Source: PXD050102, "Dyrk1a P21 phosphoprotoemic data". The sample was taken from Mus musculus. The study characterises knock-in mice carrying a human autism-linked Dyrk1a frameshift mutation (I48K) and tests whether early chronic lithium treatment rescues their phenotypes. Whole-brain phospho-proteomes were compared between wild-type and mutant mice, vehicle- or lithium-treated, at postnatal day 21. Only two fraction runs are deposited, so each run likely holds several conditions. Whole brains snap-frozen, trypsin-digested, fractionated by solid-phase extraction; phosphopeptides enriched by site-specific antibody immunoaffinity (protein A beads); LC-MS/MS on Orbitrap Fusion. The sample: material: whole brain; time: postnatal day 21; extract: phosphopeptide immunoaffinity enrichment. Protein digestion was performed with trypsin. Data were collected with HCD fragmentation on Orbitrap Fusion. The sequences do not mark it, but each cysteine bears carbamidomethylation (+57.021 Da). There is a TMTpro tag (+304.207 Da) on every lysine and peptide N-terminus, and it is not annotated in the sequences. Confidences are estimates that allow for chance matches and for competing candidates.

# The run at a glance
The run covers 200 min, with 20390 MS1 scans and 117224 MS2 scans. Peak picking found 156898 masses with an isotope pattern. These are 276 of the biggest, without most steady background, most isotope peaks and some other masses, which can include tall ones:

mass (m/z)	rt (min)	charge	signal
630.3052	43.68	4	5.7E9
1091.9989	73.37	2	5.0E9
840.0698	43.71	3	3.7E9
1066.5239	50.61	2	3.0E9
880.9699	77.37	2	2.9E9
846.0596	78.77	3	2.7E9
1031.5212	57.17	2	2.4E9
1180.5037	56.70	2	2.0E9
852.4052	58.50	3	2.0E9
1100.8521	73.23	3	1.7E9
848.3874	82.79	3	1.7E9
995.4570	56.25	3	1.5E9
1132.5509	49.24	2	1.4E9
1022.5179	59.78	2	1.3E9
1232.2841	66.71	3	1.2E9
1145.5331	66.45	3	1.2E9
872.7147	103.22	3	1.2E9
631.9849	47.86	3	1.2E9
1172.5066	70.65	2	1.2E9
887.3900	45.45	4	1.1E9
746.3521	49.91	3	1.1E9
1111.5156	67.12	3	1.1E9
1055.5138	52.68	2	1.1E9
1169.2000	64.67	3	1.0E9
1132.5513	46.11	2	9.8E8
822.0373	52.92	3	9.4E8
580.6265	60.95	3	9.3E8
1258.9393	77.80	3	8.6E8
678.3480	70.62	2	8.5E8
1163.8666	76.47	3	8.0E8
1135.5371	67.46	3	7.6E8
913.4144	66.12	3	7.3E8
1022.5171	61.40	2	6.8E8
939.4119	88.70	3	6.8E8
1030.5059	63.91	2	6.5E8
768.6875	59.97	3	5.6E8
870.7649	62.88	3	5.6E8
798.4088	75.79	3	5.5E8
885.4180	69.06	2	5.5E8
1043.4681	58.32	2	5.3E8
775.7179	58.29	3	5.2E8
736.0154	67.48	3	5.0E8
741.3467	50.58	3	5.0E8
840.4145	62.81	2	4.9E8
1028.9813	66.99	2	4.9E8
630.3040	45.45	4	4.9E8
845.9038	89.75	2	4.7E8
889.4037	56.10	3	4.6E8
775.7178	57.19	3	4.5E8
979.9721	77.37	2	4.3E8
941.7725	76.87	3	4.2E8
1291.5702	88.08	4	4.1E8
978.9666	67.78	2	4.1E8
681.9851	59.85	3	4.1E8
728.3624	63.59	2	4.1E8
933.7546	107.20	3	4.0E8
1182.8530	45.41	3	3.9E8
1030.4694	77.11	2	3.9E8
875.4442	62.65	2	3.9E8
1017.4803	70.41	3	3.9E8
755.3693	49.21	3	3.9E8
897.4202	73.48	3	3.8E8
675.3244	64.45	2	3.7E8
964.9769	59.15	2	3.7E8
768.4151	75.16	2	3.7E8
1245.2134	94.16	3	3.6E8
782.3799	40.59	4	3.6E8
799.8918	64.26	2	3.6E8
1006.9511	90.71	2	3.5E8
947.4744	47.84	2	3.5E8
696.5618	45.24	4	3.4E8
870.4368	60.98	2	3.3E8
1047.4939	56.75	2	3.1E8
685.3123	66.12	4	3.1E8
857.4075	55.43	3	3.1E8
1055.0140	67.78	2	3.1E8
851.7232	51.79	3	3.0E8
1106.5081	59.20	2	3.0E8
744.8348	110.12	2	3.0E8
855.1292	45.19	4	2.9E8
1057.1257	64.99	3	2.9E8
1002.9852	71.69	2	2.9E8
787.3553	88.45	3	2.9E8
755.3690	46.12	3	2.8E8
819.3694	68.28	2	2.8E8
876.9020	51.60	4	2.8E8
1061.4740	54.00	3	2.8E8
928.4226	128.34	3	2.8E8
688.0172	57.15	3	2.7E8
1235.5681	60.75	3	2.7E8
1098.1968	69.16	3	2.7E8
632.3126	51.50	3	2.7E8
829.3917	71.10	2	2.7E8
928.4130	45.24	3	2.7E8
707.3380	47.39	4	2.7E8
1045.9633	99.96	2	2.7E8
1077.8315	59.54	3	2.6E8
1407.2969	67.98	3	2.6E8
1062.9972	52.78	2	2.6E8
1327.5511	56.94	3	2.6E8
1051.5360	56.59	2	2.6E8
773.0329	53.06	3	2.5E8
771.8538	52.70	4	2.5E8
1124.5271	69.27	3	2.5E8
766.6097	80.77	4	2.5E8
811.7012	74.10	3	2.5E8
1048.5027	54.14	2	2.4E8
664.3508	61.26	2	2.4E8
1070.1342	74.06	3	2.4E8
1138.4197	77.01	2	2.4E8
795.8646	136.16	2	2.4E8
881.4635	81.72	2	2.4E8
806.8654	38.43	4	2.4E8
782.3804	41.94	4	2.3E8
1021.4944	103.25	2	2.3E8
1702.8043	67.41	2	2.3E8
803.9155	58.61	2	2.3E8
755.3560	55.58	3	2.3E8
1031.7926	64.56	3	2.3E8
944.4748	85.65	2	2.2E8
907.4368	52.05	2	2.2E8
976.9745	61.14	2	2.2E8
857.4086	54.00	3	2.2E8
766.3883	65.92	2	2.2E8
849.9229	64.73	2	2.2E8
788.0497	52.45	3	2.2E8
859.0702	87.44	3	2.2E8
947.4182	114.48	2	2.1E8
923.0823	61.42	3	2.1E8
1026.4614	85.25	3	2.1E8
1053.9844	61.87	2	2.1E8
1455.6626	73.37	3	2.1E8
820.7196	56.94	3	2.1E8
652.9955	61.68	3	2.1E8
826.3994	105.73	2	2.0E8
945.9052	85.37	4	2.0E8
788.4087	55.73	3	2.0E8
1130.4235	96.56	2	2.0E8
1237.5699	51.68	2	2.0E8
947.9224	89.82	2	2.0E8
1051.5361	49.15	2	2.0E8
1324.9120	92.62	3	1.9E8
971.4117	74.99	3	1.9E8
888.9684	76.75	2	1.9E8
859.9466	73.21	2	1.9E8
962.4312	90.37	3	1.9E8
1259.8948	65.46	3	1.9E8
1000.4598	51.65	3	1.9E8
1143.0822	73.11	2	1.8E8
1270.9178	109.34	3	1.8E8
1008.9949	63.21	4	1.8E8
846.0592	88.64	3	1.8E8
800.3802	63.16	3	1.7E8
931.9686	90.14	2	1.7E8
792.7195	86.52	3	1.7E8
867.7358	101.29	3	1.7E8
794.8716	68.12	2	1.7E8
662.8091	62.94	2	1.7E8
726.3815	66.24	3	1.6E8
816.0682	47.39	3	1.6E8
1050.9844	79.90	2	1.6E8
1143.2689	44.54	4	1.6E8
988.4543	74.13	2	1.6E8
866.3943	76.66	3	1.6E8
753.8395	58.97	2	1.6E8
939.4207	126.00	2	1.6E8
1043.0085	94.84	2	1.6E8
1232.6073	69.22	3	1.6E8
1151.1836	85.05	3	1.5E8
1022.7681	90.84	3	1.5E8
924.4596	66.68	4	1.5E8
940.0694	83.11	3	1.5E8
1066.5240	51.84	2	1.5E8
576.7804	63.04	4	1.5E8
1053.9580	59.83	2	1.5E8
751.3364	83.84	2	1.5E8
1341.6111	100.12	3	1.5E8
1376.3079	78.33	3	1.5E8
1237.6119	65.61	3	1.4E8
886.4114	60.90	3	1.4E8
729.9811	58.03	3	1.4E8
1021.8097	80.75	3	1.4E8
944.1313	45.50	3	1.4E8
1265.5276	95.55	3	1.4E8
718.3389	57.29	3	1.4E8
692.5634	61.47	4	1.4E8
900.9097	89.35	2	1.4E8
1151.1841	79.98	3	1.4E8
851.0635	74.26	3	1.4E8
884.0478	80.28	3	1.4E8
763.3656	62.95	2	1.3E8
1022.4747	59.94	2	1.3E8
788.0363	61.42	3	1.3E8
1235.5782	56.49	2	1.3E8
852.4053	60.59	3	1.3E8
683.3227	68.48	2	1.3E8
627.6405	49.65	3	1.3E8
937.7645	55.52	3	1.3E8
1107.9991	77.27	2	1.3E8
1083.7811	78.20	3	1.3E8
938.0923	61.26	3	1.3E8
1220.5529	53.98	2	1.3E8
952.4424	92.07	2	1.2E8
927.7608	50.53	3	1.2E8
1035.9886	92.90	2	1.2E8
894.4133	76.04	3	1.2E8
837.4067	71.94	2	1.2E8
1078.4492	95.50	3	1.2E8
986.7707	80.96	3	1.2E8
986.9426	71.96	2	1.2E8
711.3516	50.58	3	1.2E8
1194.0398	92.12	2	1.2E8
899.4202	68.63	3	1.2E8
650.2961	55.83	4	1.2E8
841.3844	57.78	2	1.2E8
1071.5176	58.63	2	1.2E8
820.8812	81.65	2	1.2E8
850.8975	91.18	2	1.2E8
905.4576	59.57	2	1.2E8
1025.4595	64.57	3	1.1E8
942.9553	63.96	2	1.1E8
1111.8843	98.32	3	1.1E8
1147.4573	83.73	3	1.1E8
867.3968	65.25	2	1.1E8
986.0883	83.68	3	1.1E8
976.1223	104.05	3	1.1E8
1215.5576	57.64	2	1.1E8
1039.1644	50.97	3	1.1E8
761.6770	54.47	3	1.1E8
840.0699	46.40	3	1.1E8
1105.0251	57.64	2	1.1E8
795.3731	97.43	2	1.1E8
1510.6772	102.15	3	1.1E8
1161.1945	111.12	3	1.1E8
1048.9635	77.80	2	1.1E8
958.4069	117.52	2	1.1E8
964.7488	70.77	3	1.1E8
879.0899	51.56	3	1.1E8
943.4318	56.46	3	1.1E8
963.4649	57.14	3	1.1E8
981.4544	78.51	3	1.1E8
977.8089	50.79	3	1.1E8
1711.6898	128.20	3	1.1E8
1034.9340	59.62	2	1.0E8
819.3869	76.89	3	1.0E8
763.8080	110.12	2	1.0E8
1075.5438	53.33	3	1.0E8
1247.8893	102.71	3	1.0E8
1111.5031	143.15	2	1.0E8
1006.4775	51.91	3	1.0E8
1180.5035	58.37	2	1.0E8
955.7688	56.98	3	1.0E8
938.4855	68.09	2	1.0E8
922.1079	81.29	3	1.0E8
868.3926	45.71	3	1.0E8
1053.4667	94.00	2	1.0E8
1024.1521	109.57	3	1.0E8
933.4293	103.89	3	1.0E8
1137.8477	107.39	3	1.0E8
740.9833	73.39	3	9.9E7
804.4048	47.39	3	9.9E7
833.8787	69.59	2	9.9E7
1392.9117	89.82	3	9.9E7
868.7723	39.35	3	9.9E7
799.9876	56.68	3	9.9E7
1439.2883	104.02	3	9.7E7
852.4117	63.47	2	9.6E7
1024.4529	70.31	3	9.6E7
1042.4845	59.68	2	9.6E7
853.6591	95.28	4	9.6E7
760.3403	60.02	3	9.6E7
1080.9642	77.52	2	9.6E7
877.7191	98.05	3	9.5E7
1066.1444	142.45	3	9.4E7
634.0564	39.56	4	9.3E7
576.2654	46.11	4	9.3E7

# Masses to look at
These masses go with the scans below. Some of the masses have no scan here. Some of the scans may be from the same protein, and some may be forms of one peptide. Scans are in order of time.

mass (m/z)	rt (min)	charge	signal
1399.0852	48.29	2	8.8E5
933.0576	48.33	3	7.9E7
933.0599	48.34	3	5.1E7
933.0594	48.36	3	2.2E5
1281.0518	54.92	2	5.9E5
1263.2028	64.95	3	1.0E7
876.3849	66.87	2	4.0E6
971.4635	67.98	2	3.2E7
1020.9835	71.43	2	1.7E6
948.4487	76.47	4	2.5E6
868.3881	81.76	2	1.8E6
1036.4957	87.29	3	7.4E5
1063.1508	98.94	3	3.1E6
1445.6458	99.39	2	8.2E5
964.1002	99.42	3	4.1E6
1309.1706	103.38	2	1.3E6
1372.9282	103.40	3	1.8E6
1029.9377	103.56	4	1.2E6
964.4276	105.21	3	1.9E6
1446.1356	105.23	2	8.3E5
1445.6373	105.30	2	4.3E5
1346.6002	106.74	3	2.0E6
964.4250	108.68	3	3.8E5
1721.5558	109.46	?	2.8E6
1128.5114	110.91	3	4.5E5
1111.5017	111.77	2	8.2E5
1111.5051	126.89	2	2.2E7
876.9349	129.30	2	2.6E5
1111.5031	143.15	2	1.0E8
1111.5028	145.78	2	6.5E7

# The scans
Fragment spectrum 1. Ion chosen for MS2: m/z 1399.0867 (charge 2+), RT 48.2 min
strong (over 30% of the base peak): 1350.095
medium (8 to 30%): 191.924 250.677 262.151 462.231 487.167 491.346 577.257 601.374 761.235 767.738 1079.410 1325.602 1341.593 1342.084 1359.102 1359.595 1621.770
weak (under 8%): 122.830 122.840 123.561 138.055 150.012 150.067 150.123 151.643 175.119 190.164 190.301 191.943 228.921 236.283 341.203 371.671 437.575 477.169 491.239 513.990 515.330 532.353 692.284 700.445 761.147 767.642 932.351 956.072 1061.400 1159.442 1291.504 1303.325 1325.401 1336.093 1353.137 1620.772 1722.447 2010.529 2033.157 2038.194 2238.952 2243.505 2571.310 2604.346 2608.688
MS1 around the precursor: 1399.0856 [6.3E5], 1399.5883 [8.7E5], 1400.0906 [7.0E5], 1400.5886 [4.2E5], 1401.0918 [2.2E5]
Peaks accounted for:
175.119 → y1 +R
262.151 → y2 +S
462.231 → y4 +AE
577.257 → y5 +D
692.284 → y6 +D
1079.410 → y9 +EEE
1291.504 → y11 +PD
532.353 → b2 +RA
932.351 → y8-H2O
1061.400 → y9-H2O
515.330 → b2-NH3
601.374 → b3-H3PO4
700.445 → b4-H3PO4
1620.772 → b12-H3PO4
1350.095 → parent-H3PO4++
1621.770 → b12-H3PO4 isotope
Plausible peptides:
#1 RAS(ph)VCAEAYNPDEEEDDAESR (prob. 99%)
From: cAMP-dependent protein kinase type II-beta regulatory subunit (Prkar2b, P31324)

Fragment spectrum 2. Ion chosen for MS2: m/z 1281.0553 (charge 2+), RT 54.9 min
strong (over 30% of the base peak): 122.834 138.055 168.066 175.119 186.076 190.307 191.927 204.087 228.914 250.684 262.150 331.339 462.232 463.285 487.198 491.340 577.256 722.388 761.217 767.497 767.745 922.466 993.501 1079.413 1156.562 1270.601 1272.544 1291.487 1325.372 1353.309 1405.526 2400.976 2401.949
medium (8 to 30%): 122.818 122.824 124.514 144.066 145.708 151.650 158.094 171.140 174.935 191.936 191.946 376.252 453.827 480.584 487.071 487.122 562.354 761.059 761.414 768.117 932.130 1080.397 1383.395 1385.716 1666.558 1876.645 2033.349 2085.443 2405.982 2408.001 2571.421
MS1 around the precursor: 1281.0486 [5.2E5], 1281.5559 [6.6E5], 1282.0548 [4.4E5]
Compared with scan 1, this peptide measures about 236.06 Da lighter. Recurring here: that scan's y1, y2, y4, y5, y9 and y11.
Peaks accounted for:
175.119 → y1 +R
262.150 → y2 +S
462.232 → y4 +AE
577.256 → y5 +D
1079.413 → y9
1291.487 → y11 +PD
1405.526 → y12 +N
376.252 → b1 +A
463.285 → b2 +S
562.354 → b3 +V
722.388 → b4 +C
922.466 → b6 +AE
993.501 → b7 +A
1156.562 → b8 +Y
1270.601 → b9 +N
158.094 → y1-NH3
1272.544 → parent-NH3++
Plausible peptides:
#1 ASVCAEAYNPDEEEDDAESR (prob. 99%)
From: cAMP-dependent protein kinase type II-beta regulatory subunit (Prkar2b, P31324)

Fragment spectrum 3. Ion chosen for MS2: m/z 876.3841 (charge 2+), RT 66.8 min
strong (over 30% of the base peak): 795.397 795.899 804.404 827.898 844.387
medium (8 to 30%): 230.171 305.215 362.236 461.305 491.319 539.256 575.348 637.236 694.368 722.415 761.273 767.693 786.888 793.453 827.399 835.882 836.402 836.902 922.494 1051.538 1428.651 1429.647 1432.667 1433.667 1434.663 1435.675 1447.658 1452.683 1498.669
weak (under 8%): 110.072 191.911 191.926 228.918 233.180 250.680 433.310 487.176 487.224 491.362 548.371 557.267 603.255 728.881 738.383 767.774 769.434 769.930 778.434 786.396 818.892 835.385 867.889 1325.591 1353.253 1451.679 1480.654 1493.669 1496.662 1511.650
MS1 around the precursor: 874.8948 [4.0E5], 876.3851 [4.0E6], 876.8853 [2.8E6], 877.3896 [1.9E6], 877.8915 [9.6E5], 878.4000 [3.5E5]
Peaks accounted for:
362.236 → b1 +G
461.305 → b2 +V
575.348 → b3 +N
722.415 → b4 +F
793.453 → b5 +A
922.494 → b6 +E
1051.538 → b7 +E
603.255 → y5-H3PO4
637.236 → y10-H2O++
433.310 → a2
827.399 → parent-H3PO4++
844.387 → parent-CH4SO++
305.215 → tag ion
827.898 → parent-H3PO4++ isotope
Plausible peptides:
#1 GVNFAEEPM(ox)RS(ph)D (prob. 99%)
From: cAMP-dependent protein kinase type II-beta regulatory subunit (Prkar2b, P31324)

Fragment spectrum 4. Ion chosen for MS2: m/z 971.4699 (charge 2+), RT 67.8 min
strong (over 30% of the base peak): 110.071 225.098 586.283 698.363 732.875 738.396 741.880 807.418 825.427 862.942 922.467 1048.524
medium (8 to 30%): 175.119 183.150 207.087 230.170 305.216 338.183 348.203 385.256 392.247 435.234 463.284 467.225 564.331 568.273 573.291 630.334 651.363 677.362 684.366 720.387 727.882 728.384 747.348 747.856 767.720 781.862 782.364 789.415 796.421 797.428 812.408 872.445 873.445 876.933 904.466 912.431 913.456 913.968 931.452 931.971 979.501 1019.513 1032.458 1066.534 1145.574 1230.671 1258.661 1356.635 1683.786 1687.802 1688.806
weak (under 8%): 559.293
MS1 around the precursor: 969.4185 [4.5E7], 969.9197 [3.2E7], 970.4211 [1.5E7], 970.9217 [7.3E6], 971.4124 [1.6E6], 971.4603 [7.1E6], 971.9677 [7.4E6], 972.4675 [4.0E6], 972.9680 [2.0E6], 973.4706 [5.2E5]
Peaks accounted for:
586.283 → y5
796.421 → y7 +PI
392.247 → b1 +S
463.284 → b2 +A
564.331 → b3 +T
651.363 → b4 +S
738.396 → b5 +S
825.427 → b6 +S
979.501 → b8 +PG
1356.635 → b11 +S(ph)PI
747.348 → b12++ +H
568.273 → y5-H2O
1019.513 → y10-H3PO4
720.387 → b5-H2O
807.418 → b6-H2O
904.466 → b7-H2O
1048.524 → b9-H3PO4
1145.574 → b10-H3PO4
1258.661 → b11-H3PO4
698.363 → b12-H3PO4++
741.880 → b13-H3PO4++
781.862 → b13-H2O++
862.942 → b15-H3PO4++
797.428 → a6
207.087 → internal HS-H2O
225.098 → internal HS
338.183 → internal IHS
348.203 → internal PIH
435.234 → internal PIHS
467.225 → internal HSLE
677.362 → internal PIHSLE
110.071 → immonium H
305.216 → tag ion
747.856 → b12++ isotope
782.364 → b13-H2O++ isotope
Plausible peptides:
#1 SATSSSPGS(ph)PIHSLET (prob. 50%)
#2 SATSSSPGS(ph)PLHSLET (prob. 50%)
The sequence fits with Ile and with Leu.
From: Plasma membrane calcium-transporting ATPase 1 (Atp2b1, G5E829) (or a close relative)

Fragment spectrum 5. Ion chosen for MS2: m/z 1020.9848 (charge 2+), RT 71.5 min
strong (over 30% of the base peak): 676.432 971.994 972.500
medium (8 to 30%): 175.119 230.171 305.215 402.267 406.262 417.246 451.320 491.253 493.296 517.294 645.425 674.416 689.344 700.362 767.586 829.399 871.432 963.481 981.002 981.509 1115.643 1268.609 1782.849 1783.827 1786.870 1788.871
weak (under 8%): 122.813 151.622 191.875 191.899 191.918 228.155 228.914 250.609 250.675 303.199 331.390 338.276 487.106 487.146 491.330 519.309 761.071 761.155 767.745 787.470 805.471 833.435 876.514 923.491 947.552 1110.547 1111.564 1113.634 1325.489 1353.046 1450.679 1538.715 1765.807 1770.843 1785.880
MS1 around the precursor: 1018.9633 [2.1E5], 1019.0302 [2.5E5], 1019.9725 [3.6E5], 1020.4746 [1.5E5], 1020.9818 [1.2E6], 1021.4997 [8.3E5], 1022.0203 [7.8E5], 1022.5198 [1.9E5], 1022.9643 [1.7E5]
Peaks accounted for:
175.119 → y1 +R
417.246 → y3 +LE
700.362 → y6 +PAD
871.432 → y8 +GN
406.262 → b1 +T
493.296 → b2 +S
833.435 → b5 +PNE
1110.547 → y11-H3PO4
971.994 → parent-H3PO4++
305.215 → tag ion
972.500 → parent-H3PO4++ isotope
Plausible peptides:
#1 TSPNEGLS(ph)GNPADLER (prob. 90%)
From: Plasma membrane calcium-transporting ATPase 1 (Atp2b1, G5E829)

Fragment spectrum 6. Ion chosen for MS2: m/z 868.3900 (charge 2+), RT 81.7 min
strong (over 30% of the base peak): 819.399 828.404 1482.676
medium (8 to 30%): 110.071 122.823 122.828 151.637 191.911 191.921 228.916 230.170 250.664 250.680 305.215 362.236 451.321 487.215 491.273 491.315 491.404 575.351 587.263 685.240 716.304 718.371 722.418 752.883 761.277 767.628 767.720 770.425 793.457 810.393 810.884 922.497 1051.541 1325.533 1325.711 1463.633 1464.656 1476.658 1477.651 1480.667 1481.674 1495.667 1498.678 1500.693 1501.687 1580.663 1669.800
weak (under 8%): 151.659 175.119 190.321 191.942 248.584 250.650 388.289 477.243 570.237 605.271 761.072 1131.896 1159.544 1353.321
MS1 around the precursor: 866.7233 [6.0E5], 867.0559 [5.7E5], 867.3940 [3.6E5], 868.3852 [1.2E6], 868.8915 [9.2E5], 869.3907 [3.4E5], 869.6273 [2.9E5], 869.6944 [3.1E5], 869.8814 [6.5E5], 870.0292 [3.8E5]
Compared with scan 3, this peptide measures about 15.99 Da lighter. Shared peaks include scan 3's b1, b3, b4, b5, b6 and b7.
Peaks accounted for:
685.240 → y5
362.236 → b1 +G
575.351 → b3 +VN
722.418 → b4 +F
793.457 → b5 +A
922.497 → b6 +E
1051.541 → b7 +E
718.371 → b10++ +PMR
587.263 → y5-H3PO4
716.304 → y6-H3PO4
752.883 → b11-H3PO4++
819.399 → parent-H3PO4++
305.215 → tag ion
Plausible peptides:
#1 GVNFAEEPMRS(ph)D (prob. 99%)
From: cAMP-dependent protein kinase type II-beta regulatory subunit (Prkar2b, P31324)

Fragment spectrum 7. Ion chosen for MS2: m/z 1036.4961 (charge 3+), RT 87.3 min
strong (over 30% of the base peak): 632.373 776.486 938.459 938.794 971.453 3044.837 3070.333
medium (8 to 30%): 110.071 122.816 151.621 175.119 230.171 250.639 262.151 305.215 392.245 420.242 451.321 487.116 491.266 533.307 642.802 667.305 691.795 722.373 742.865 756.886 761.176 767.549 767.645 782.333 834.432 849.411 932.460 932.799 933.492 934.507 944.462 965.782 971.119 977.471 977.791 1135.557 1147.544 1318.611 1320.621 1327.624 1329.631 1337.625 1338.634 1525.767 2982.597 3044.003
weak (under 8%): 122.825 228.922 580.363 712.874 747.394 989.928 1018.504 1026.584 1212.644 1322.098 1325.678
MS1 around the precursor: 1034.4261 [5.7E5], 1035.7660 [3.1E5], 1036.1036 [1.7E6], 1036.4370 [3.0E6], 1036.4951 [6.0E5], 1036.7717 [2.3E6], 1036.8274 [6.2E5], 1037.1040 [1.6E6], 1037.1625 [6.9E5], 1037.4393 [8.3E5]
Peaks accounted for:
451.321 → y1 +K
580.363 → y2 +E
776.486 → y4 +PV
1026.584 → y6 +SY
1212.644 → y8 +GE
1525.767 → y11 +PTD
420.242 → b1 +D
691.795 → b9++
1018.504 → b7-H3PO4
1147.544 → b8-H3PO4
642.802 → b9-H3PO4++
742.865 → b11-H3PO4++
392.245 → a1
110.071 → immonium H
305.215 → tag ion
Plausible peptides:
#1 DIAS(ph)ETDEHLSPTDGESYPVEK (prob. 70%)
#2 DIASET(ph)DEHLSPTDGESYPVEK (prob. 20%)
The fragments leave the site open.
From: A-kinase anchor protein 17B (Akap17b, A2A3V1)

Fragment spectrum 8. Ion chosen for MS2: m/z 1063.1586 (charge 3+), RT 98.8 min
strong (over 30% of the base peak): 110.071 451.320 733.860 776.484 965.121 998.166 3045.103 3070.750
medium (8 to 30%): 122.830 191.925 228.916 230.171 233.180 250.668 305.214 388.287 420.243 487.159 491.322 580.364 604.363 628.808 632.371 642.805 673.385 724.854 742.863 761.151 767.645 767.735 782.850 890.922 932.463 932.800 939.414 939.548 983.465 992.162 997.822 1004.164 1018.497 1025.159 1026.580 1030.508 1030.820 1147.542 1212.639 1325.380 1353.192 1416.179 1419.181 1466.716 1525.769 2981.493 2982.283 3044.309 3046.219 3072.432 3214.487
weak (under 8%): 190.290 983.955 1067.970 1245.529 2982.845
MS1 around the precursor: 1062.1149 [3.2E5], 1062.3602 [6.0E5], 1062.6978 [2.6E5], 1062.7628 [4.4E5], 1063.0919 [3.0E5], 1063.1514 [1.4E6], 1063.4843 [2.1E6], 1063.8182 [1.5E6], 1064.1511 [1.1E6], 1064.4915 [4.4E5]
Peaks accounted for:
451.320 → y1 +K
580.364 → y2 +E
776.484 → y4 +PV
939.548 → y5 +Y
1026.580 → y6 +S
1212.639 → y8 +GE
1525.769 → y11 +PTD
420.243 → b1 +D
604.363 → b3 +IA
1245.529 → b8
673.385 → b4-H3PO4
1018.497 → b7-H3PO4
1147.542 → b8-H3PO4
642.805 → b9-H3PO4++
782.850 → b11-H3PO4++
939.414 → b14-H3PO4++
110.071 → immonium H
305.214 → tag ion
Plausible peptides:
#1 DIAS(ph)ETDEHLS(ph)PTDGESYPVEK (prob. 70%)
#2 DIASET(ph)DEHLS(ph)PTDGESYPVEK (prob. 15%)
The fragments leave the site open.
From: A-kinase anchor protein 17B (Akap17b, A2A3V1)

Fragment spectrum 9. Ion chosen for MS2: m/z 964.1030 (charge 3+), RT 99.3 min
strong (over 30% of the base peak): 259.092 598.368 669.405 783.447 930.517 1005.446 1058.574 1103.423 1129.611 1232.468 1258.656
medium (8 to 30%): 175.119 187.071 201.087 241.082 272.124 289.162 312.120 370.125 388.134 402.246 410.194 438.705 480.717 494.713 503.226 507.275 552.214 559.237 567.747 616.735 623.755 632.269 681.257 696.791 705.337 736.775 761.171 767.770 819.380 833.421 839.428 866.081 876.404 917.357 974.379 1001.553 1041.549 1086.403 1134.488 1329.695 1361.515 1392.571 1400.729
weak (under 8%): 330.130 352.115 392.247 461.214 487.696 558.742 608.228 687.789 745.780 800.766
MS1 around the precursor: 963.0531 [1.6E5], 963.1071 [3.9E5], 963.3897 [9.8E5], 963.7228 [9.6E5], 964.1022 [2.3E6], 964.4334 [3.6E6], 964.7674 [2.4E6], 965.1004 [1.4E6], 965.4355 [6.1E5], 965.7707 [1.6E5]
Peaks accounted for:
175.119 → y1 +R
289.162 → y2 +N
402.246 → y3 +I
598.368 → y5 +PV
669.405 → y6 +A
783.447 → y7 +N
930.517 → y8 +F
1001.553 → y9 +A
1058.574 → y10 +G
1129.611 → y11 +A
1258.656 → y12 +E
1329.695 → y13 +A
1400.729 → y14 +A
392.247 → b1 +S
507.275 → b2 +D
917.357 → b5 +S(ph)EN
974.379 → b6 +G
1103.423 → b7 +E
1232.468 → b8 +E
1361.515 → b9 +E
1041.549 → y10-NH3
705.337 → b4-H3PO4
819.380 → b5-H3PO4
876.404 → b6-H3PO4
1005.446 → b7-H3PO4
1086.403 → b7-NH3
1134.488 → b8-H3PO4
1392.571 → b10-H3PO4
187.071 → internal GE
201.087 → internal EA
241.082 → internal EE-H2O
259.092 → internal EE
272.124 → internal EAA
312.120 → internal EEA-H2O
330.130 → internal EEA
370.125 → internal EEE-H2O
388.134 → internal EEE
Plausible peptides:
#1 SDS(ph)ENGEEEEAAEAGAFNAPVINR (prob. 98%)
From: cAMP-dependent protein kinase type II-beta regulatory subunit (Prkar2b, P31324)

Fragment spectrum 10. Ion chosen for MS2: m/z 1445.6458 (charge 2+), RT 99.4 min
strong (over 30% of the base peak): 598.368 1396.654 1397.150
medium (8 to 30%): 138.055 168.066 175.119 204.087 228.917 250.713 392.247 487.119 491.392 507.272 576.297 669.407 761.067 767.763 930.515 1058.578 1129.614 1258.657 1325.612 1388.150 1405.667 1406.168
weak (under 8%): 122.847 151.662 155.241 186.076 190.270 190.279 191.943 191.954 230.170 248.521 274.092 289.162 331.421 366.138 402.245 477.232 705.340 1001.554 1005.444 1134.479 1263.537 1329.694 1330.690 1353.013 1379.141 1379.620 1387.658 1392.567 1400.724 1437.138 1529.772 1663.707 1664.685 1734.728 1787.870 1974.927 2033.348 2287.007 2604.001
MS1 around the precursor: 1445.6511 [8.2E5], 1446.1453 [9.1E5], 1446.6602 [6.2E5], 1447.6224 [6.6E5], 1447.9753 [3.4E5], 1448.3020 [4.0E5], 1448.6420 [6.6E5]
The same neutral mass as scan 9, at another charge and at about the same time. Recurring here: that scan's y6, y8, y9, y10, y11, y12, y13 and y14.
Peaks accounted for:
175.119 → y1 +R
289.162 → y2 +N
402.245 → y3 +I
598.368 → y5 +PV
669.407 → y6 +A
930.515 → y8 +FN
1001.554 → y9 +A
1058.578 → y10 +G
1129.614 → y11 +A
1258.657 → y12 +E
1329.694 → y13 +A
1400.724 → y14 +A
1529.772 → y15 +E
1787.870 → y17 +EE
392.247 → b1 +S
507.272 → b2 +D
576.297 → b3-H3PO4
705.340 → b4-H3PO4
1005.444 → b7-H3PO4
1134.479 → b8-H3PO4
1263.537 → b9-H3PO4
1392.567 → b10-H3PO4
1663.707 → b13-H3PO4
1734.728 → b14-H3PO4
1396.654 → parent-H3PO4++
1437.138 → parent-NH3++
1330.690 → y13 isotope
1397.150 → parent-H3PO4++ isotope
Plausible peptides:
#1 SDS(ph)ENGEEEEAAEAGAFNAPVINR (prob. 99%)
From: cAMP-dependent protein kinase type II-beta regulatory subunit (Prkar2b, P31324)

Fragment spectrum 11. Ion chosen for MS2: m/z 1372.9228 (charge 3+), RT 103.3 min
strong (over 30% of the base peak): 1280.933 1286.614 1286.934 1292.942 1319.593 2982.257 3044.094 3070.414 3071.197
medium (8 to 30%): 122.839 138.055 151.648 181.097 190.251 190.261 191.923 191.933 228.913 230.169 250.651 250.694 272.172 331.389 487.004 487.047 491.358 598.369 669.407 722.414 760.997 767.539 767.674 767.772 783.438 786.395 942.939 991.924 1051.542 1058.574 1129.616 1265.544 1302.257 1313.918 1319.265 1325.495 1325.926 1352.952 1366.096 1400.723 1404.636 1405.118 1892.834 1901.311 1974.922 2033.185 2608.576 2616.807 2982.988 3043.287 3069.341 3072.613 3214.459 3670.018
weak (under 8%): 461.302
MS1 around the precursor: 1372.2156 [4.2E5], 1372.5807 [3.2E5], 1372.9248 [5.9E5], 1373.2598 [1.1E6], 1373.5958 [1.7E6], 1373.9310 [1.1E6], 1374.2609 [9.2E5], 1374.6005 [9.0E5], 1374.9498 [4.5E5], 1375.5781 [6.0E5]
Compared with scan 3, this peptide measures about 2364.99 Da heavier. The peaks in common include scan 3's b2, b4 and b7.
Peaks accounted for:
598.369 → y5
669.407 → y6 +A
783.438 → y7 +N
1058.574 → y10 +GAF
1129.616 → y11 +A
1400.723 → y14 +AAE
461.302 → b2 +GV
722.414 → b4 +NF
1051.542 → b7 +AEE
Plausible peptides:
#1 GVNFAEEPM(ox)RS(ph)DS(ph)ENGEEEEAAEAGAFNAPVINR (prob. 90%)
From: cAMP-dependent protein kinase type II-beta regulatory subunit (Prkar2b, P31324)

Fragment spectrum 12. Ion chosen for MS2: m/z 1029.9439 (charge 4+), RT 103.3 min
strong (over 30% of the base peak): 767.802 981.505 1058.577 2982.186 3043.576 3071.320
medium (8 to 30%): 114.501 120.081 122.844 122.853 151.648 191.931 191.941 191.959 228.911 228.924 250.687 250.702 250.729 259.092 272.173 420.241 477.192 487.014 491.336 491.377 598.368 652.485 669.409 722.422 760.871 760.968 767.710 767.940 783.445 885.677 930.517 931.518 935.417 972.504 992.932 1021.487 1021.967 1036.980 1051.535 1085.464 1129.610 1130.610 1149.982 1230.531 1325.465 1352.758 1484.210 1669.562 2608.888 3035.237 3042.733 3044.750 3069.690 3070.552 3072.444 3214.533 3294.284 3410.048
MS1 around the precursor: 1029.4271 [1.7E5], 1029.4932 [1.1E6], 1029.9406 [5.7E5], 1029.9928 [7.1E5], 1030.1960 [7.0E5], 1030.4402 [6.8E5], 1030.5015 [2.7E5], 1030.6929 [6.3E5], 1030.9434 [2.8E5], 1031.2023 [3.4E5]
The same neutral mass as scan 11, in a different charge state and at about the same time. Shared peaks include that scan's b4, b7, y5, y6, y7, y10 and y11.
Peaks accounted for:
598.368 → y5
669.409 → y6 +A
783.445 → y7 +N
930.517 → y8 +F
1058.577 → y10 +GA
1129.610 → y11 +A
722.422 → b4
1051.535 → b7 +AEE
760.871 → b11-H3PO4++
120.081 → immonium F
1130.610 → y11 isotope
Plausible peptides:
#1 GVNFAEEPM(ox)RS(ph)DS(ph)ENGEEEEAAEAGAFNAPVINR (prob. 90%)
From: cAMP-dependent protein kinase type II-beta regulatory subunit (Prkar2b, P31324)

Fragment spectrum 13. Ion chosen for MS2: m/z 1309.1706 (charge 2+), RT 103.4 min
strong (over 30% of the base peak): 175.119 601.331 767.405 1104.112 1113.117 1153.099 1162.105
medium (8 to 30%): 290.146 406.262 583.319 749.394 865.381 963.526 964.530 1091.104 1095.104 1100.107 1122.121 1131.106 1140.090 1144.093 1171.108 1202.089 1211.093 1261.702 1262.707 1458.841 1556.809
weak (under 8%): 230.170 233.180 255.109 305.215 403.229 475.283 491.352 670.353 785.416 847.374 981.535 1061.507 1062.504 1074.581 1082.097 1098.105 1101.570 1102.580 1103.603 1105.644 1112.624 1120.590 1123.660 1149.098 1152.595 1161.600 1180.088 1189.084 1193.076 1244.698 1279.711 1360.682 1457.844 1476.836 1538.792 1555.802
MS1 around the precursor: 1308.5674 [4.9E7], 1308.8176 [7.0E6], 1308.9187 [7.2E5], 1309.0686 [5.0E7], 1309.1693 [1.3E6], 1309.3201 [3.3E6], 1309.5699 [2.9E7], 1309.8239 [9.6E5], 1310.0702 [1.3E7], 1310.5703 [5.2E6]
Peaks accounted for:
175.119 → y1 +R
1062.504 → y9
1555.802 → b10
1457.844 → b10-H3PO4
1538.792 → b10-NH3
1149.098 → b17-NH3++
305.215 → tag ion
1458.841 → b10-H3PO4 isotope
Plausible peptides:
#1 T(ph)RGINLSCIRTCVVVAEER (prob. 30%)
#2 AQM(ox)ALWT(ph)VLAAPLLM(ox)STDLR (prob. 10%)
Another sequence also explains some of the peaks.

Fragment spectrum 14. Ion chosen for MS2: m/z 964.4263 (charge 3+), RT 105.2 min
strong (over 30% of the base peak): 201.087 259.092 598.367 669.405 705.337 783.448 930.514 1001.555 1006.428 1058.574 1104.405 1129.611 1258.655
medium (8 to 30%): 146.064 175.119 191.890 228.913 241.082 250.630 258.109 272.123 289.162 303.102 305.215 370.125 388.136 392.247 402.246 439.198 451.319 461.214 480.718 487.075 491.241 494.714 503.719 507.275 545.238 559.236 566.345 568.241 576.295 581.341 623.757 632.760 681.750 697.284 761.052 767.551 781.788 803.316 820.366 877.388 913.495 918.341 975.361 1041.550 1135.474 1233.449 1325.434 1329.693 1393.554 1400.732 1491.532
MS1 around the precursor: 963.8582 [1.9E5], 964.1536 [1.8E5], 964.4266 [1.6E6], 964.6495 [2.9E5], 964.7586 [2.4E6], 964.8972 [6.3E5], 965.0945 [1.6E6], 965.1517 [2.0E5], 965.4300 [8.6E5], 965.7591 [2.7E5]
Compared with scan 9, the neutral mass is about 0.97 Da heavier. The peaks in common include that scan's y7, y8, y9, y10, y11, y12, y13 and y14. Moved by the same mass: that scan's b5 to 918.341, b6 to 975.361, b7 to 1104.405, b8 to 1233.449.
Peaks accounted for:
175.119 → y1 +R
289.162 → y2 +N
402.246 → y3 +I
598.367 → y5 +PV
669.405 → y6 +A
783.448 → y7 +N
930.514 → y8 +F
1001.555 → y9 +A
1058.574 → y10 +G
1129.611 → y11 +A
1258.655 → y12 +E
1329.693 → y13 +A
1400.732 → y14 +A
392.247 → b1 +S
507.275 → b2 +D
803.316 → b4 +S(ph)E
918.341 → b5 +N(deam)
975.361 → b6 +G
1104.405 → b7 +E
1233.449 → b8 +E
1491.532 → b10 +EE
581.341 → y5-NH3
913.495 → y8-NH3
1041.550 → y10-NH3
576.295 → b3-H3PO4
705.337 → b4-H3PO4
820.366 → b5-H3PO4
877.388 → b6-H3PO4
1006.428 → b7-H3PO4
1135.474 → b8-H3PO4
1393.554 → b10-H3PO4
201.087 → internal EA
241.082 → internal EE-H2O
258.109 → internal EAG
259.092 → internal EE
272.123 → internal EAA
370.125 → internal EEE-H2O
388.136 → internal EEE
305.215 → tag ion
Plausible peptides:
#1 SDS(ph)EN(deam)GEEEEAAEAGAFNAPVINR (prob. 90%)
From: cAMP-dependent protein kinase type II-beta regulatory subunit (Prkar2b, P31324)

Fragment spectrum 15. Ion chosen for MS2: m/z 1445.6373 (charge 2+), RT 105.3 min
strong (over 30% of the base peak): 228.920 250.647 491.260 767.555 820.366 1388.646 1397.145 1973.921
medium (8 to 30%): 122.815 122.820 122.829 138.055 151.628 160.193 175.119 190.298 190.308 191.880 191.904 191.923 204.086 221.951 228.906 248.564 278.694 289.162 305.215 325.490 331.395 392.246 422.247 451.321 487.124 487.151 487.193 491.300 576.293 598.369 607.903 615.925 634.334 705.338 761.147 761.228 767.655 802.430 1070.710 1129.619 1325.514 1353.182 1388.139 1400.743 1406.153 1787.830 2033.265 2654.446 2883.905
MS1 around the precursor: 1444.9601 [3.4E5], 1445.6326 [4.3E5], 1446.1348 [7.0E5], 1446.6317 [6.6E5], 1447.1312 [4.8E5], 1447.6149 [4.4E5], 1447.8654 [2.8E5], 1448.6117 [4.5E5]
The same precursor as scan 10, but 6 min later. The peaks in common include that scan's b1, y1, y2, y5, y11 and y14.
Peaks accounted for:
175.119 → y1 +R
289.162 → y2 +N
598.369 → y5 +PVI
1129.619 → y11
1400.743 → y14 +AAE
1973.921 → y19
392.246 → b1 +S
576.293 → b3-H3PO4
705.338 → b4-H3PO4
305.215 → tag ion
Plausible peptides:
#1 SDS(ph)ENGEEEEAAEAGAFNAPVINR (prob. 85%)
From: cAMP-dependent protein kinase type II-beta regulatory subunit (Prkar2b, P31324)

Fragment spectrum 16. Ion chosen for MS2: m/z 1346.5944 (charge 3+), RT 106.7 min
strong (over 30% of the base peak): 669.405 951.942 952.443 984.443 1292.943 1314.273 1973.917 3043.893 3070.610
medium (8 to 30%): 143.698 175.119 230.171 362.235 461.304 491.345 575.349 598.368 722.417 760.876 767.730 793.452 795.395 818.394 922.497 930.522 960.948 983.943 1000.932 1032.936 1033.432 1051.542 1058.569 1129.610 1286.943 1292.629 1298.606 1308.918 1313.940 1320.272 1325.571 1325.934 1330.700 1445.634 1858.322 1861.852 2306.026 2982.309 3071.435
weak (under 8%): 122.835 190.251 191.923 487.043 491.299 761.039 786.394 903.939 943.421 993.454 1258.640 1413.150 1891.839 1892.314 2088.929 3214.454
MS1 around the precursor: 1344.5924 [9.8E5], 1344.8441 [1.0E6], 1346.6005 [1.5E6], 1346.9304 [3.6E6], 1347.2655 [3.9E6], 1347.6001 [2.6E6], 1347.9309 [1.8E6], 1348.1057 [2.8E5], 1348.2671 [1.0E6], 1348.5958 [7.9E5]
Against scan 12, this peptide measures about 78.99 Da lighter. The peaks in common include that scan's b4, b7, y5, y6, y8, y10 and y11.
Peaks accounted for:
175.119 → y1 +R
598.368 → y5
669.405 → y6 +A
930.522 → y8 +FN
1058.569 → y10 +GA
1129.610 → y11 +A
1973.917 → y19
2088.929 → y20 +N(deam)
362.235 → b1 +G
461.304 → b2 +V
575.349 → b3 +N
722.417 → b4 +F
793.452 → b5 +A
922.497 → b6 +E
1051.542 → b7 +E
1032.936 → b15++
760.876 → b11-H2O++
818.394 → b12-H2O++
983.943 → b15-H3PO4++
1313.940 → parent-H3PO4+++
984.443 → b15-H3PO4++ isotope
1033.432 → b15++ isotope
Plausible peptides:
#1 GVNFAEEPM(ox)RSDS(ph)EN(deam)GEEEEAAEAGAFNAPVINR (prob. 85%)
From: cAMP-dependent protein kinase type II-beta regulatory subunit (Prkar2b, P31324)

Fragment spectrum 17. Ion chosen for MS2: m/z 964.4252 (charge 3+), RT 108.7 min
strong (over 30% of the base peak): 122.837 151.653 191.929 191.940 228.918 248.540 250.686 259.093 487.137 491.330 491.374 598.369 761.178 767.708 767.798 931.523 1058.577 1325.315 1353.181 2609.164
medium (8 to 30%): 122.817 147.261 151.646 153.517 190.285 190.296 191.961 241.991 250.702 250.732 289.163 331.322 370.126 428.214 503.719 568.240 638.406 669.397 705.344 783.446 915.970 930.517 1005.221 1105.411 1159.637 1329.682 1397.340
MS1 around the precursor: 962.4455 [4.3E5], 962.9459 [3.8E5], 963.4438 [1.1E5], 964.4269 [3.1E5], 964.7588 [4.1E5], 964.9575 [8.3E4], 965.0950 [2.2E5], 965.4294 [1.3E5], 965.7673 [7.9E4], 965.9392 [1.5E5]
The same precursor as scan 14, but 4 min later. A modification may sit on another residue here, which would move the fragments between the two sites. Shared peaks include scan 14's y2, y5, y6, y7, y8, y10 and y13.
Peaks accounted for:
289.163 → y2 +NR
598.369 → y5 +PVI
669.397 → y6 +A
783.446 → y7 +N
930.517 → y8 +F
1058.577 → y10 +GA
1329.682 → y13 +AEA
705.344 → b4-H3PO4
Plausible peptides:
#1 S(ph)DSEN(deam)GEEEEAAEAGAFNAPVINR (prob. 90%)
From: cAMP-dependent protein kinase type II-beta regulatory subunit (Prkar2b, P31324)

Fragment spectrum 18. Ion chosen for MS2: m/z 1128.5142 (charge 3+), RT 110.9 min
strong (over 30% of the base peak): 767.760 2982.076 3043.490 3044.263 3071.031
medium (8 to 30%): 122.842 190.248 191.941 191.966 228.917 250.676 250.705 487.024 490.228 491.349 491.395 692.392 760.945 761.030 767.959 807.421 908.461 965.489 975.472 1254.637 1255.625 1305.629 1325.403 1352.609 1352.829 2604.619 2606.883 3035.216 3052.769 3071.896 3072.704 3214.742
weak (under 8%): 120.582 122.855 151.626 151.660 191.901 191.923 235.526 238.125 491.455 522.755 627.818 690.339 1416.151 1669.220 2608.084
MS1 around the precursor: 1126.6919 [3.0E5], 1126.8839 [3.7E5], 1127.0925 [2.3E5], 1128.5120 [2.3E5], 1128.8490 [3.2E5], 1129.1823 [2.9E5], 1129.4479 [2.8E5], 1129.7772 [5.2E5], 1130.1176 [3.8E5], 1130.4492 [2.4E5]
Peaks accounted for:
490.228 → y4
690.339 → y6 +SL
975.472 → y9 +PTS
1352.609 → y12 +PLS(ph)
692.392 → b4
807.421 → b5 +D
908.461 → b6 +T
965.489 → b7 +G
522.755 → y10-H3PO4++
1254.637 → y12-H3PO4
627.818 → y12-H3PO4++
1305.629 → b11-H3PO4
Plausible peptides:
#1 SNSVDTGPS(ph)SSLSTPTEPLS(ph)PTSSLGEER (prob. 25%)
#2 SNSVDTGPSS(ph)SLSTPTEPLS(ph)PTSSLGEER (prob. 20%)
#3 SNSVDTGPSSS(ph)LSTPTEPLS(ph)PTSSLGEER (prob. 15%)
#4 SNSVDTGPSSSLST(ph)PTEPLS(ph)PTSSLGEER (prob. 15%)
The fragments leave the site open.
From: Glycogen [starch] synthase, muscle (Gys1, Q9Z1E4), if the peptide is right

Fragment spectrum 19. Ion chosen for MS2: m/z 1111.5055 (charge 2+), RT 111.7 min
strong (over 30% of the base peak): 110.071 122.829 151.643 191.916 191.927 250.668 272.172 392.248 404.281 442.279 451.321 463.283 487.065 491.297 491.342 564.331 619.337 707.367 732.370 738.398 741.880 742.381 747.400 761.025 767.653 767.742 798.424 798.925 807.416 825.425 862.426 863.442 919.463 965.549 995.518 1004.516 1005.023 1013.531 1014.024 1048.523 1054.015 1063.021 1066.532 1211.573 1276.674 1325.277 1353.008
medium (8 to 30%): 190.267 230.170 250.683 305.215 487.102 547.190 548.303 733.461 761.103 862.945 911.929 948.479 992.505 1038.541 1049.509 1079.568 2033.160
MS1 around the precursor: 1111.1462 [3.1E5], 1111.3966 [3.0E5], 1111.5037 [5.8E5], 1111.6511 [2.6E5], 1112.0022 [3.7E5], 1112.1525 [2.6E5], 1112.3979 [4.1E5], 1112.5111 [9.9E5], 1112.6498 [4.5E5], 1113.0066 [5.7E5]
Peaks accounted for:
392.248 → b1 +S
463.283 → b2 +A
564.331 → b3 +T
738.398 → b5 +SS
825.425 → b6 +S
1066.532 → b9 +PGS
1276.674 → b11 +PL
707.367 → b12++ +H
911.929 → b15++ +S(ph)LE
807.416 → b6-H2O
1048.523 → b9-H2O
741.880 → b13-H3PO4++
798.424 → b14-H3PO4++
862.945 → b15-H3PO4++
1038.541 → a9
547.190 → internal HS(ph)LE
110.071 → immonium H
305.215 → tag ion
798.925 → b14-H3PO4++ isotope
863.442 → b15-H3PO4++ isotope
Plausible peptides:
#1 SATSSSPGSPLHS(ph)LET(ph)SL (prob. 45%)
#2 SATSSSPGSPIHS(ph)LET(ph)SL (prob. 30%)
#3 SATSSSPGSPIHS(ph)LETS(ph)L (prob. 25%)
From: Plasma membrane calcium-transporting ATPase 1 (Atp2b1, G5E829) (or a close relative)

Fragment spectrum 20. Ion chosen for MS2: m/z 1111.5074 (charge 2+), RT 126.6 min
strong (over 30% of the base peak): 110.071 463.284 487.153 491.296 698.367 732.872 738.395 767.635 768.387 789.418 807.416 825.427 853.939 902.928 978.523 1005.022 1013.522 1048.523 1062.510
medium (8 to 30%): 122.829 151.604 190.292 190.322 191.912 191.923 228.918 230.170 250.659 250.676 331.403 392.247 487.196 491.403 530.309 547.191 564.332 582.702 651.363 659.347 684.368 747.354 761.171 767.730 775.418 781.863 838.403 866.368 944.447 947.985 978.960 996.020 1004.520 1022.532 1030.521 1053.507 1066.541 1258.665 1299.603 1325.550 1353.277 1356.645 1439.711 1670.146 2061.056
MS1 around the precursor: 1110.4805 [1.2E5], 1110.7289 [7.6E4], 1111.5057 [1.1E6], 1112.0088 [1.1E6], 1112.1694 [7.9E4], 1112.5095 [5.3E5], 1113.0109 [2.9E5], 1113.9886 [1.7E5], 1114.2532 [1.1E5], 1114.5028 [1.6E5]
Peaks accounted for:
866.368 → y7
392.247 → b1 +S
463.284 → b2 +A
564.332 → b3 +T
651.363 → b4 +S
738.395 → b5 +S
825.427 → b6 +S
1356.645 → b11
747.354 → b12++ +H
768.387 → y7-H3PO4
978.523 → y9-H3PO4
1299.603 → y12-H3PO4
807.416 → b6-H2O
1048.523 → b9-H3PO4
1258.665 → b11-H3PO4
698.367 → b12-H3PO4++
781.863 → b13-H3PO4++
838.403 → b14-H3PO4++
902.928 → b15-H3PO4++
1062.510 → parent-H3PO4++
547.191 → internal HS(ph)LE
110.071 → immonium H
Plausible peptides:
#1 SATSSSPGS(ph)PLHS(ph)LETSL (prob. 60%)
#2 SATSSSPGS(ph)PIHS(ph)LETSL (prob. 35%)
The sequence fits with Ile and with Leu.
From: Plasma membrane calcium-transporting ATPase 1 (Atp2b1, G5E829) (or a close relative)

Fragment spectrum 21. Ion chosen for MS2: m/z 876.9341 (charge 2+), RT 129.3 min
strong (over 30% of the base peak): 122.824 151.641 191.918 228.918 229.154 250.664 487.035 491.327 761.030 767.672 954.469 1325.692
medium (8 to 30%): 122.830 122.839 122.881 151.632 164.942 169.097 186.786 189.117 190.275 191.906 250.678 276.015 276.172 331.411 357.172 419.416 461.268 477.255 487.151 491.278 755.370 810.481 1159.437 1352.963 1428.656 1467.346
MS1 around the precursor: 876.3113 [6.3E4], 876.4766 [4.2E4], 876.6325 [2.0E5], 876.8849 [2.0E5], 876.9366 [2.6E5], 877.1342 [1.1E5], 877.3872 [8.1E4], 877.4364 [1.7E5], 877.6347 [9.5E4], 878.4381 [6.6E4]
Peaks accounted for: no assignments
Plausible peptides: unidentified

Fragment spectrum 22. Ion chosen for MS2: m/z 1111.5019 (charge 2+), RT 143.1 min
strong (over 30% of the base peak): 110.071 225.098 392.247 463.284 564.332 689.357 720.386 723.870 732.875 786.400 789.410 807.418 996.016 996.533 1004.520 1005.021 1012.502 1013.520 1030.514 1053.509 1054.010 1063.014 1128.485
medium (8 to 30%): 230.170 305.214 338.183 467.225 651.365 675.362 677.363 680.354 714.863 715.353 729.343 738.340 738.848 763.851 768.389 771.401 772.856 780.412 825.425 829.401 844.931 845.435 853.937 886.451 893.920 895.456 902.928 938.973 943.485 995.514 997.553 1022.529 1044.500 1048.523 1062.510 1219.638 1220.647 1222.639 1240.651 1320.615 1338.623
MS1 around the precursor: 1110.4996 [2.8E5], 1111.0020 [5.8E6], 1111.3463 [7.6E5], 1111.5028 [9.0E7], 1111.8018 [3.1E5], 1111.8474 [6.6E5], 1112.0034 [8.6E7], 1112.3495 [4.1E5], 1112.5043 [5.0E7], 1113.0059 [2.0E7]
Peaks accounted for:
786.400 → y7
996.533 → y9 +PL
392.247 → b1 +S
463.284 → b2 +A
564.332 → b3 +T
651.365 → b4 +S
768.389 → y7-H2O
1219.638 → y12-H3PO4
720.386 → b5-H3PO4
807.418 → b6-H3PO4
1128.485 → b9-H3PO4
1338.623 → b11-H3PO4
738.340 → b12-H3PO4++
902.928 → b15-H3PO4++
1062.510 → parent-H3PO4++
338.183 → internal LHS
467.225 → internal HSLE
677.363 → internal PLHSLE
110.071 → immonium H
305.214 → tag ion
738.848 → b12-H3PO4++ isotope
1063.014 → parent-H3PO4++ isotope
1220.647 → y12-H3PO4 isotope
Plausible peptides:
#1 SATSS(ph)SPGS(ph)PLHSLETSL (prob. 40%)
#2 SATSSS(ph)PGS(ph)PIHSLETSL (prob. 35%)
#3 SATSS(ph)SPGS(ph)PIHSLETSL (prob. 20%)
From: Plasma membrane calcium-transporting ATPase 1 (Atp2b1, G5E829) (or a close relative)

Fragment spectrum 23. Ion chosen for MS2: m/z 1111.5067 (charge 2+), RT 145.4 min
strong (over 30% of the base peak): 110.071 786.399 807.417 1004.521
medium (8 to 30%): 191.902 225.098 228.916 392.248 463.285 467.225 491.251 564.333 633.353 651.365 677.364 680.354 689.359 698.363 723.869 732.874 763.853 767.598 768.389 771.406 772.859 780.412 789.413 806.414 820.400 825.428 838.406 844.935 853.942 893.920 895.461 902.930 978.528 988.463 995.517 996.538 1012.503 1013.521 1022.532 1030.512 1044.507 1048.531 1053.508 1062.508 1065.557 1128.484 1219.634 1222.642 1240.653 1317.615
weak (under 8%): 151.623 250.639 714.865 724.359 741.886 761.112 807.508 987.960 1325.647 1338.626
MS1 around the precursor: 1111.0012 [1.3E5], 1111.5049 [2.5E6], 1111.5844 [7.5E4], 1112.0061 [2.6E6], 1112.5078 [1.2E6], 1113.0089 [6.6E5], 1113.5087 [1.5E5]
Peaks accounted for:
786.399 → y7
996.538 → y9 +PL
1317.615 → y12 +PGS(ph)
392.248 → b1 +S
463.285 → b2 +A
564.333 → b3 +T
651.365 → b4 +S
768.389 → y7-H2O
978.528 → y9-H2O
1065.557 → y10-H3PO4
1219.634 → y12-H3PO4
633.353 → b4-H2O
807.417 → b6-H3PO4
1128.484 → b9-H3PO4
1338.626 → b11-H3PO4
838.406 → b14-H3PO4++
902.930 → b15-H3PO4++
1062.508 → parent-H3PO4++
225.098 → internal HS
467.225 → internal HSLE
677.364 → internal PLHSLE
110.071 → immonium H
Plausible peptides:
#1 SATSSS(ph)PGS(ph)PLHSLETSL (prob. 55%)
#2 SATSSS(ph)PGS(ph)PIHSLETSL (prob. 35%)
#3 SATSS(ph)SPGS(ph)PIHSLETSL (prob. 10%)
From: Plasma membrane calcium-transporting ATPase 1 (Atp2b1, G5E829) (or a close relative)

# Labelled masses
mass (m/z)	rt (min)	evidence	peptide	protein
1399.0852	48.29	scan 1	RAS(ph)VCAEAYNPDEEEDDAESR	Prkar2b
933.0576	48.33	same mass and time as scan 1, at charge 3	RAS(ph)VCAEAYNPDEEEDDAESR	Prkar2b
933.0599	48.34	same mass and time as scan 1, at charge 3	RAS(ph)VCAEAYNPDEEEDDAESR	Prkar2b
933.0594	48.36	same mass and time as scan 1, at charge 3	RAS(ph)VCAEAYNPDEEEDDAESR	Prkar2b
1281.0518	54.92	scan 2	ASVCAEAYNPDEEEDDAESR	Prkar2b
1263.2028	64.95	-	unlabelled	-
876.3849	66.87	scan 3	GVNFAEEPM(ox)RS(ph)D	Prkar2b
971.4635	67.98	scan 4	SATSSSPGS(ph)PIHSLET (I or L uncertain)	Atp2b1 (or a close relative)
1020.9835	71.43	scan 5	TSPNEGLS(ph)GNPADLER	Atp2b1
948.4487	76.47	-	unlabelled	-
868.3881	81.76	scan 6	GVNFAEEPMRS(ph)D	Prkar2b
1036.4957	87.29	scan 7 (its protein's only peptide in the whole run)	DIAS(ph)ETDEHLSPTDGESYPVEK (site uncertain)	Akap17b (rests on one peptide)
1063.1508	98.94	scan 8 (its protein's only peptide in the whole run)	DIAS(ph)ETDEHLS(ph)PTDGESYPVEK (site uncertain)	Akap17b (rests on one peptide)
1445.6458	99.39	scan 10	SDS(ph)ENGEEEEAAEAGAFNAPVINR	Prkar2b
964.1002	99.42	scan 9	SDS(ph)ENGEEEEAAEAGAFNAPVINR	Prkar2b
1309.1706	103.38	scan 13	T(ph)RGINLSCIRTCVVVAEER (only a guess)	-
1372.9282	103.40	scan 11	GVNFAEEPM(ox)RS(ph)DS(ph)ENGEEEEAAEAGAFNAPVINR	Prkar2b
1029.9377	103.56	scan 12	GVNFAEEPM(ox)RS(ph)DS(ph)ENGEEEEAAEAGAFNAPVINR	Prkar2b
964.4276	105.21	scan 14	SDS(ph)EN(deam)GEEEEAAEAGAFNAPVINR	Prkar2b
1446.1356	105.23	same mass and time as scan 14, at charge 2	SDS(ph)EN(deam)GEEEEAAEAGAFNAPVINR	Prkar2b
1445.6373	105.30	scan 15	SDS(ph)ENGEEEEAAEAGAFNAPVINR	Prkar2b
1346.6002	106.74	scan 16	GVNFAEEPM(ox)RSDS(ph)EN(deam)GEEEEAAEAGAFNAPVINR	Prkar2b
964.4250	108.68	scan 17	S(ph)DSEN(deam)GEEEEAAEAGAFNAPVINR	Prkar2b
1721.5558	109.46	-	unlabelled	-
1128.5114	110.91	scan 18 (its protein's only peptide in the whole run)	SNSVDTGPS(ph)SSLSTPTEPLS(ph)PTSSLGEER (only a guess)	Gys1, if the peptide is right (rests on one peptide)
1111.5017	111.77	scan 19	SATSSSPGSPLHS(ph)LET(ph)SL (site uncertain)	Atp2b1 (or a close relative)
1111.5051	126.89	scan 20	SATSSSPGS(ph)PLHS(ph)LETSL (I or L uncertain)	Atp2b1 (or a close relative)
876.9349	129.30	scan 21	unlabelled	-
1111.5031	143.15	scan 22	SATSS(ph)SPGS(ph)PLHSLETSL (site uncertain)	Atp2b1 (or a close relative)
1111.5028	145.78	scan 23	SATSSS(ph)PGS(ph)PLHSLETSL (site uncertain)	Atp2b1 (or a close relative)

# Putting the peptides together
- Scans 1, 2, 3, 6, 9, 10, 11, 12, 14, 15, 16 and 17: 5 peptides of cAMP-dependent protein kinase type II-beta regulatory subunit (Prkar2b, P31324). These scans cover residues 73-106 and 110-130 of its 416 residues.
- Scans 4, 5, 19, 20, 22 and 23: 3 peptides of Plasma membrane calcium-transporting ATPase 1 (Atp2b1, G5E829). These scans cover residues 65-80 and 1203-1220 of its 1220 residues. 2 of the peptides could also come from a close relative.